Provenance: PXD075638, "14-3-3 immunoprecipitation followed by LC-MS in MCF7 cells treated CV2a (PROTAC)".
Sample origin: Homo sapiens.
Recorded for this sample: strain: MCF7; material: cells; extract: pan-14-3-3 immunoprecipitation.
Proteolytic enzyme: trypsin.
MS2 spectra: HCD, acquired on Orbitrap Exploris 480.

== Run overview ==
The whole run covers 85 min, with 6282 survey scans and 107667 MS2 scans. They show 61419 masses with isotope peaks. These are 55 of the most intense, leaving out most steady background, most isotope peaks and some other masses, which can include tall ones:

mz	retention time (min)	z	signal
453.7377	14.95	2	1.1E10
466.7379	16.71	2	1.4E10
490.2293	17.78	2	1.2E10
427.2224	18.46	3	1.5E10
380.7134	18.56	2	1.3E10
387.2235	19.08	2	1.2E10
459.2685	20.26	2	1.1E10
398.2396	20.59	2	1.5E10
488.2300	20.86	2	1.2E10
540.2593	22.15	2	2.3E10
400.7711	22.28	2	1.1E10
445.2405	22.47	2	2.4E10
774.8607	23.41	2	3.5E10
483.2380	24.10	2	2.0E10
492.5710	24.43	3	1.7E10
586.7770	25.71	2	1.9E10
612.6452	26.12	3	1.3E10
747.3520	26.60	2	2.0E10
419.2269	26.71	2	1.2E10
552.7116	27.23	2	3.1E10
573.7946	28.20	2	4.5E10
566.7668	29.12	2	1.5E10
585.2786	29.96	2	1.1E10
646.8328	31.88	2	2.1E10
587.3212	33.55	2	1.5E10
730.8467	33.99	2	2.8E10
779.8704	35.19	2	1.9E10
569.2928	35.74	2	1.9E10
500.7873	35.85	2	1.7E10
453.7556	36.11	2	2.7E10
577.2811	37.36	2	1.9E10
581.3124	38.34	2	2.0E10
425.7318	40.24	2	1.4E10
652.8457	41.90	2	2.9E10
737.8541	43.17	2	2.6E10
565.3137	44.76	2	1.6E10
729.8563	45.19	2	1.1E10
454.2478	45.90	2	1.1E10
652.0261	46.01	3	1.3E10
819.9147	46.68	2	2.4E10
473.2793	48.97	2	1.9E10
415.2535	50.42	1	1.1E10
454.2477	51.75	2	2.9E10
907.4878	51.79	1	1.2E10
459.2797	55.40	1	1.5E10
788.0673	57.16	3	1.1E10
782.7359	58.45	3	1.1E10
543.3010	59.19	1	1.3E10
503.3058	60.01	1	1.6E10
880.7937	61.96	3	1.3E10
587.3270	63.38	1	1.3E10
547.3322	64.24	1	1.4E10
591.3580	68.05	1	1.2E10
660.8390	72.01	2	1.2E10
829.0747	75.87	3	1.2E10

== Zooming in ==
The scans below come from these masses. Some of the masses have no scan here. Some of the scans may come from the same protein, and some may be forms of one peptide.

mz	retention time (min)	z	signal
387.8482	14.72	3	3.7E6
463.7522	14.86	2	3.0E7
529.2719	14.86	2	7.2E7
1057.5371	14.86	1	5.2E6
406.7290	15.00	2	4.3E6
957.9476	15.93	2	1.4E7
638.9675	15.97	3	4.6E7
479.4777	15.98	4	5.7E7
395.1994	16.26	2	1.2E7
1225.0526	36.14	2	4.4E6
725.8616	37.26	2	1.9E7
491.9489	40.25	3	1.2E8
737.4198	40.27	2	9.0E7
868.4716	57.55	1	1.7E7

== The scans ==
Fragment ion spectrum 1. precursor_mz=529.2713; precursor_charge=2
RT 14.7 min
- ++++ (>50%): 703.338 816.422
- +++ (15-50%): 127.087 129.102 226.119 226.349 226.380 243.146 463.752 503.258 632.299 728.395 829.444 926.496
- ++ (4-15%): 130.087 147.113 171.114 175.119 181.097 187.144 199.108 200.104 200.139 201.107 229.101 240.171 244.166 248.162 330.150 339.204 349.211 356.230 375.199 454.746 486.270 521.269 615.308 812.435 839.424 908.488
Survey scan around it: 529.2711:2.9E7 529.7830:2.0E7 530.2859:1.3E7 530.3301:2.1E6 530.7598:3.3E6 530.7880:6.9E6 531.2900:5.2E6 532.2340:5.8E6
Sequence: MPTLEHTTK - firm, 99%
From: Protein FAM83B (FAM83B, Q5T0W9)
Annotation: 926.496 [y8]; 463.752 [y8^2]; 829.444 [y7]; 129.102 [y1-18]; 728.395 [y6]; 615.308 [y5]; 147.113 [y1]; 486.270 [y4]; 201.107 [a2]; 908.488 [y8-18]; 330.150 [b3]; 454.746 [y8-18^2]; 349.211 [y3]; 248.162 [y2]; 229.101 [b2]; 130.087 [y1-17]

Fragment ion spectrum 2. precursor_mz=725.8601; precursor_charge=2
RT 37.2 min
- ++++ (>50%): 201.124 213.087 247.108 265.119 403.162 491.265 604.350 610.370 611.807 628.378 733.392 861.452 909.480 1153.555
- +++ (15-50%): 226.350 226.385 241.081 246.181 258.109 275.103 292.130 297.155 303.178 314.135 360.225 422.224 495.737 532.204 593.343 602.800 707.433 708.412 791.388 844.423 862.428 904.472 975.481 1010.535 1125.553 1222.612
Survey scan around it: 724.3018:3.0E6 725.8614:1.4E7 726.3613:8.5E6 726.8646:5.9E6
Sequence: EVPDTPTNVQHLT - good, 85%
From: Protein FAM83B (FAM83B, Q5T0W9)
Annotation: 909.480 [y8]; 201.124 [a2]; 611.807 [y11^2]; 1222.612 [y11]; 602.800 [y11-18^2]; 1010.535 [y9]; 1125.553 [y10]

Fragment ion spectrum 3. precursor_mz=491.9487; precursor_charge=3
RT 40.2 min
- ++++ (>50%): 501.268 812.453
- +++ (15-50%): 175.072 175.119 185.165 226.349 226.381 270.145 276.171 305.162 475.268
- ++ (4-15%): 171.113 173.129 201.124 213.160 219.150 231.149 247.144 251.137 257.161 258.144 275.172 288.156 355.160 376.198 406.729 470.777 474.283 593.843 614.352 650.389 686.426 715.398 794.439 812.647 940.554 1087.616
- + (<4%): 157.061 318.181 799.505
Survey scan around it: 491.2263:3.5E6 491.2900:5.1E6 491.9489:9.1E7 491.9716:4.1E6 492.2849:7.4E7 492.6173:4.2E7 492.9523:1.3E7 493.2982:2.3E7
Sequence: SSLVFKPTLPEQK - firm, 99%
From: Protein FAM83B (FAM83B, Q5T0W9)
Annotation: 812.453 [y7]; 501.268 [y4]; 276.171 [internal-FK]; 175.072 [b2]; 270.145 [b3-18]; 185.165 [internal-LV-28]; 275.172 [y2]; 251.137 [y4^2]; 173.129 [internal-SL-28]; 213.160 [internal-LV]; 288.156 [b3]; 593.843 [y10^2]; 258.144 [y2-17]; 940.554 [y8]; 470.777 [y8^2]; 219.150 [internal-VF-28]; 1087.616 [y9]; 355.160 [internal-PEQ]; 406.729 [y7^2]; 650.389 [y11^2]; 257.161 [y2-18]; 794.439 [y7-18]; 201.124 [internal-SL]; 614.352 [y5]; 715.398 [y6]; 247.144 [internal-VF]; 157.061 [b2-18]

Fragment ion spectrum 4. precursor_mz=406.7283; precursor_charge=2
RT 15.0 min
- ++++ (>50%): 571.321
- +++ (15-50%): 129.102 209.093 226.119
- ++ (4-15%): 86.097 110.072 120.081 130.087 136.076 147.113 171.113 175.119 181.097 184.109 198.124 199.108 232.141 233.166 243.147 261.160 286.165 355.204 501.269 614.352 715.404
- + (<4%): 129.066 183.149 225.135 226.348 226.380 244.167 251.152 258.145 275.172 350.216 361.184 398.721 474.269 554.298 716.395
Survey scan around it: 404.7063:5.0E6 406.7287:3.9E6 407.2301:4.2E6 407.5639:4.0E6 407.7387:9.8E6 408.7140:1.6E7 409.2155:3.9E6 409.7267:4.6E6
Against scan 3, this peptide measures about 661.38 Da lighter. Shared peaks include that scan's y2, y4, y5 and y6.
Sequence: PTLPEQK - firm, 98%
From: Protein FAM83B (FAM83B, Q5T0W9)
Annotation: 129.102 [y1-18]; 501.269 [y4]; 86.097 [Imm-L/I]; 147.113 [y1]; 181.097 [b2-18]; 715.404 [y6]; 171.113 [a2]; 199.108 [b2]; 614.352 [y5]; 130.087 [y1-17]; 258.145 [y2-17]; 275.172 [y2]

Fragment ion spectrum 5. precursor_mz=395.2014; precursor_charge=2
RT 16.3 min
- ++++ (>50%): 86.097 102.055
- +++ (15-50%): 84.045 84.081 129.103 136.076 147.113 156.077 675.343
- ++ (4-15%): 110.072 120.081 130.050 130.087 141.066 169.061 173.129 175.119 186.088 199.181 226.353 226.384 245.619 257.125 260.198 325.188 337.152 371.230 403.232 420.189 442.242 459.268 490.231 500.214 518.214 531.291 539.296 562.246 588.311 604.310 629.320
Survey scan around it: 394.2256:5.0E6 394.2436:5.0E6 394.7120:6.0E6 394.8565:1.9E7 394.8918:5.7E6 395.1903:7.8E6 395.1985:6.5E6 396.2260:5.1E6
Sequence: ANALYTH - tentative, 45%
From: Protein FAM83B (FAM83B, Q5T0W9), if the peptide is right
Annotation: 86.097 [Imm-L/I]; 136.076 [Imm-Y]; 156.077 [y1]; 186.088 [b2]; 257.125 [b3]; 420.189 [y3]; 604.310 [y5]; 169.061 [b2-17]; 110.072 [Imm-H]

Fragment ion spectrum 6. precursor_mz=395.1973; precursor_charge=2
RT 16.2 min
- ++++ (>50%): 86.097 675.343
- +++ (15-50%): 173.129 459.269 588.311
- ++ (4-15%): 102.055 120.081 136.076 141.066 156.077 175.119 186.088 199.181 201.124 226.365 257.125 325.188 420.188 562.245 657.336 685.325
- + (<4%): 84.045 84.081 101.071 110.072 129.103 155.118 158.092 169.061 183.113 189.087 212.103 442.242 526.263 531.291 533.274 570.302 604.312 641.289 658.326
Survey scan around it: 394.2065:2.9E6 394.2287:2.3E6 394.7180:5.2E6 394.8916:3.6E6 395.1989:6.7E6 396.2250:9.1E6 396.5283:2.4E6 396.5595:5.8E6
Sequence: ANALYTH - good, 95%
From: Protein FAM83B (FAM83B, Q5T0W9)
Annotation: 86.097 [Imm-L/I]; 156.077 [y1]; 186.088 [b2]; 257.125 [b3]; 420.188 [y3]; 136.076 [Imm-Y]; 169.061 [b2-17]; 604.312 [y5]; 110.072 [Imm-H]; 158.092 [a2]; 533.274 [b5]

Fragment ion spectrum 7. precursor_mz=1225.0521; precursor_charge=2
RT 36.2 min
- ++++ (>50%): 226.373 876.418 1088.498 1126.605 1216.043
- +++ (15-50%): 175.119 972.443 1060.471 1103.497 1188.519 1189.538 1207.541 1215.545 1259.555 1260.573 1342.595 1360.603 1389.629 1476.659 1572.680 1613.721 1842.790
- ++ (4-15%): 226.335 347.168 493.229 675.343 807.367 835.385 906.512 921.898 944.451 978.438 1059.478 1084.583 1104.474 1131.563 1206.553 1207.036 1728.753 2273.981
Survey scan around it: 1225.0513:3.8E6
Sequence: IESYLNDHSEATPDSNGSALGDR picked at isotope +1 - firm, 99%
From: Protein FAM83B (FAM83B, Q5T0W9)
Annotation: 1088.498 [y11]; 1216.043 [p-17^2]; 876.418 [y9]; 1189.538 [y12]; 1260.573 [y13]; 1476.659 [y15]; 1215.545 [p-18^2]; 175.119 [y1]; 1360.603 [b12]; 1613.721 [y16]; 1342.595 [b12-18]; 1259.555 [b11]; 1103.497 [y21^2]; 972.443 [b8]; 1188.519 [b10]; 1389.629 [y14]; 1572.680 [b14]; 1842.790 [y18]; 1059.478 [b9]; 347.168 [y3]; 1728.753 [y17]; 944.451 [a8]; 978.438 [y19^2]; 835.385 [b7]; 675.343 [y7]; 921.898 [y18^2]; 2273.981 [b22]; 493.229 [b4]; 807.367 [y16^2]

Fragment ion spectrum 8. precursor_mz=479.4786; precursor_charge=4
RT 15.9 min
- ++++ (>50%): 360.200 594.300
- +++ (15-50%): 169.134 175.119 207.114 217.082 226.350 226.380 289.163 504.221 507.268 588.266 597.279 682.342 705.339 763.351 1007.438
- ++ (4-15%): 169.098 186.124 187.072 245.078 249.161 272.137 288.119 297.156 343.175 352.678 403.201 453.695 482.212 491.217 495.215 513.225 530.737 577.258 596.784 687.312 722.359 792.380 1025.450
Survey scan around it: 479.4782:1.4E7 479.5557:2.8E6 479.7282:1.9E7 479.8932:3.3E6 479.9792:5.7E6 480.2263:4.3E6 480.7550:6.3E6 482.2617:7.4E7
Sequence: EGYVSHHNTPAQSFANR - firm, 99%
From: Protein FAM83B (FAM83B, Q5T0W9)
Annotation: 360.200 [y3]; 594.300 [y5]; 507.268 [y4]; 504.221 [b9-18^2]; 289.163 [y2]; 705.339 [y6-17]; 175.119 [y1]; 588.266 [b11-18^2]; 1007.438 [b9-18]; 513.225 [b9^2]; 1025.450 [b9]; 453.695 [b8-18^2]; 722.359 [y6]; 297.156 [internal-PAQ]; 352.678 [y6-18^2]; 272.137 [y2-17]; 187.072 [b2]; 169.098 [internal-PA]; 343.175 [y3-17]

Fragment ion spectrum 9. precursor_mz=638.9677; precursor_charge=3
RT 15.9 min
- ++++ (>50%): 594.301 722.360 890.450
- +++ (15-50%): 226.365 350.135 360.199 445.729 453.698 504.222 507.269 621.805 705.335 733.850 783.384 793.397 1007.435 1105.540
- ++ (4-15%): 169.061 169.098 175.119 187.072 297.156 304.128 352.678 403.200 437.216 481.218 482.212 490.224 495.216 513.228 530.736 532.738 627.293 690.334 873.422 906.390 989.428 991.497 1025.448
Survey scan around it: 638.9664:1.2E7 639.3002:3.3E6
The same neutral mass as scan 8, at another charge and at about the same time. Shared peaks include that scan's b2, b9, b9^2, y1, y3, y4, y5 and y6.
Sequence: EGYVSHHNTPAQSFANR - firm, 99%
From: Protein FAM83B (FAM83B, Q5T0W9)
Annotation: 890.450 [y8]; 594.301 [y5]; 722.360 [y6]; 793.397 [y7]; 445.729 [y8^2]; 504.222 [b9-18^2]; 507.269 [y4]; 733.850 [y13^2]; 453.698 [b8-18^2]; 1007.435 [b9-18]; 350.135 [b3]; 360.199 [y3]; 783.384 [y14^2]; 705.335 [y6-17]; 1105.540 [y10]; 621.805 [y11^2]; 187.072 [b2]; 175.119 [y1]; 1025.448 [b9]; 513.228 [b9^2]; 991.497 [y9]; 169.098 [internal-PA]; 169.061 [b2-18]; 906.390 [b8-18]; 437.216 [y8-17^2]; 873.422 [y8-17]; 297.156 [internal-PAQ]; 352.678 [y6-18^2]; 690.334 [y12^2]

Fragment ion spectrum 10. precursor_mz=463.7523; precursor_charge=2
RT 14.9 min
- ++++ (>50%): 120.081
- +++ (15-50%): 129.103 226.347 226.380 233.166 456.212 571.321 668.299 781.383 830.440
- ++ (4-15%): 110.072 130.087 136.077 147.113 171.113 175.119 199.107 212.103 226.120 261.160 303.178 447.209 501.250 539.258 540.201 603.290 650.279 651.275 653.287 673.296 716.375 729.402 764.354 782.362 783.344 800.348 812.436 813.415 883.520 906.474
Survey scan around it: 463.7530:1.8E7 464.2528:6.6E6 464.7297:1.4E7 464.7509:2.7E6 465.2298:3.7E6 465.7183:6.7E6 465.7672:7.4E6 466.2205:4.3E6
Sequence: PTLEHTTK - speculative, 35%
From: Protein FAM83B (FAM83B, Q5T0W9), if the peptide is right
Annotation: 129.103 [y1-18]; 147.113 [y1]; 171.113 [a2]; 130.087 [y1-17]; 199.107 [b2]; 110.072 [Imm-H]

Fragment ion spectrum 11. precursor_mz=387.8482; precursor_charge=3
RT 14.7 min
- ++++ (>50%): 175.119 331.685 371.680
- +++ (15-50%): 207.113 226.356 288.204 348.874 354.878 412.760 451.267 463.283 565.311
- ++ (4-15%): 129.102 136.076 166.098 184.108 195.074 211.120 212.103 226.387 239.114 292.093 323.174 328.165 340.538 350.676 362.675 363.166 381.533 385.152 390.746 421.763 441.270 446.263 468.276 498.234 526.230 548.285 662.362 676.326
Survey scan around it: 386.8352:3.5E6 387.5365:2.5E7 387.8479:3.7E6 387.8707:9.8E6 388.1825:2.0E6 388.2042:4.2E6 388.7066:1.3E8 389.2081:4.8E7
Sequence: SFN[Deamidated]GTDNHIR - speculative, 20%; alternatively SFNGTDN[Deamidated]HIR - speculative, 15%
Localization is not certain.
From: Protein FAM83B (FAM83B, Q5T0W9), if the peptide is right
Annotation (top candidate): 175.119 [y1]; 288.204 [y2]; 207.113 [a2]

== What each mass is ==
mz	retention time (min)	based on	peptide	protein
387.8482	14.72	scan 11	SFN[Deamidated]GTDNHIR (only a guess)	FAM83B, if the peptide is right
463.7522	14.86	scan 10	PTLEHTTK (only a guess)	FAM83B, if the peptide is right
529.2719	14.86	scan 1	MPTLEHTTK	FAM83B
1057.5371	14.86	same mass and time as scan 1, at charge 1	MPTLEHTTK	FAM83B
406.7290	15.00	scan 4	PTLPEQK	FAM83B
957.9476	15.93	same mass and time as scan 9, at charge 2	EGYVSHHNTPAQSFANR	FAM83B
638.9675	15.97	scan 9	EGYVSHHNTPAQSFANR	FAM83B
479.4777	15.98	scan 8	EGYVSHHNTPAQSFANR	FAM83B
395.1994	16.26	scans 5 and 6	ANALYTH	FAM83B
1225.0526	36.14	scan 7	IESYLNDHSEATPDSNGSALGDR picked at isotope +1	FAM83B
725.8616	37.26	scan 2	EVPDTPTNVQHLT	FAM83B
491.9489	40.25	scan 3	SSLVFKPTLPEQK	FAM83B
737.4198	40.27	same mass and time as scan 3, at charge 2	SSLVFKPTLPEQK	FAM83B
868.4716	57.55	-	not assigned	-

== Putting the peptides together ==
- Scans 1, 2, 3, 4, 6, 7, 8 and 9: 7 peptides of Protein FAM83B (FAM83B, Q5T0W9). These scans cover residues 431-447, 481-489, 497-519, 531-537, 542-554 and 579-591 of its 1011 residues. Scans 5, 10 and 11 may belong here too.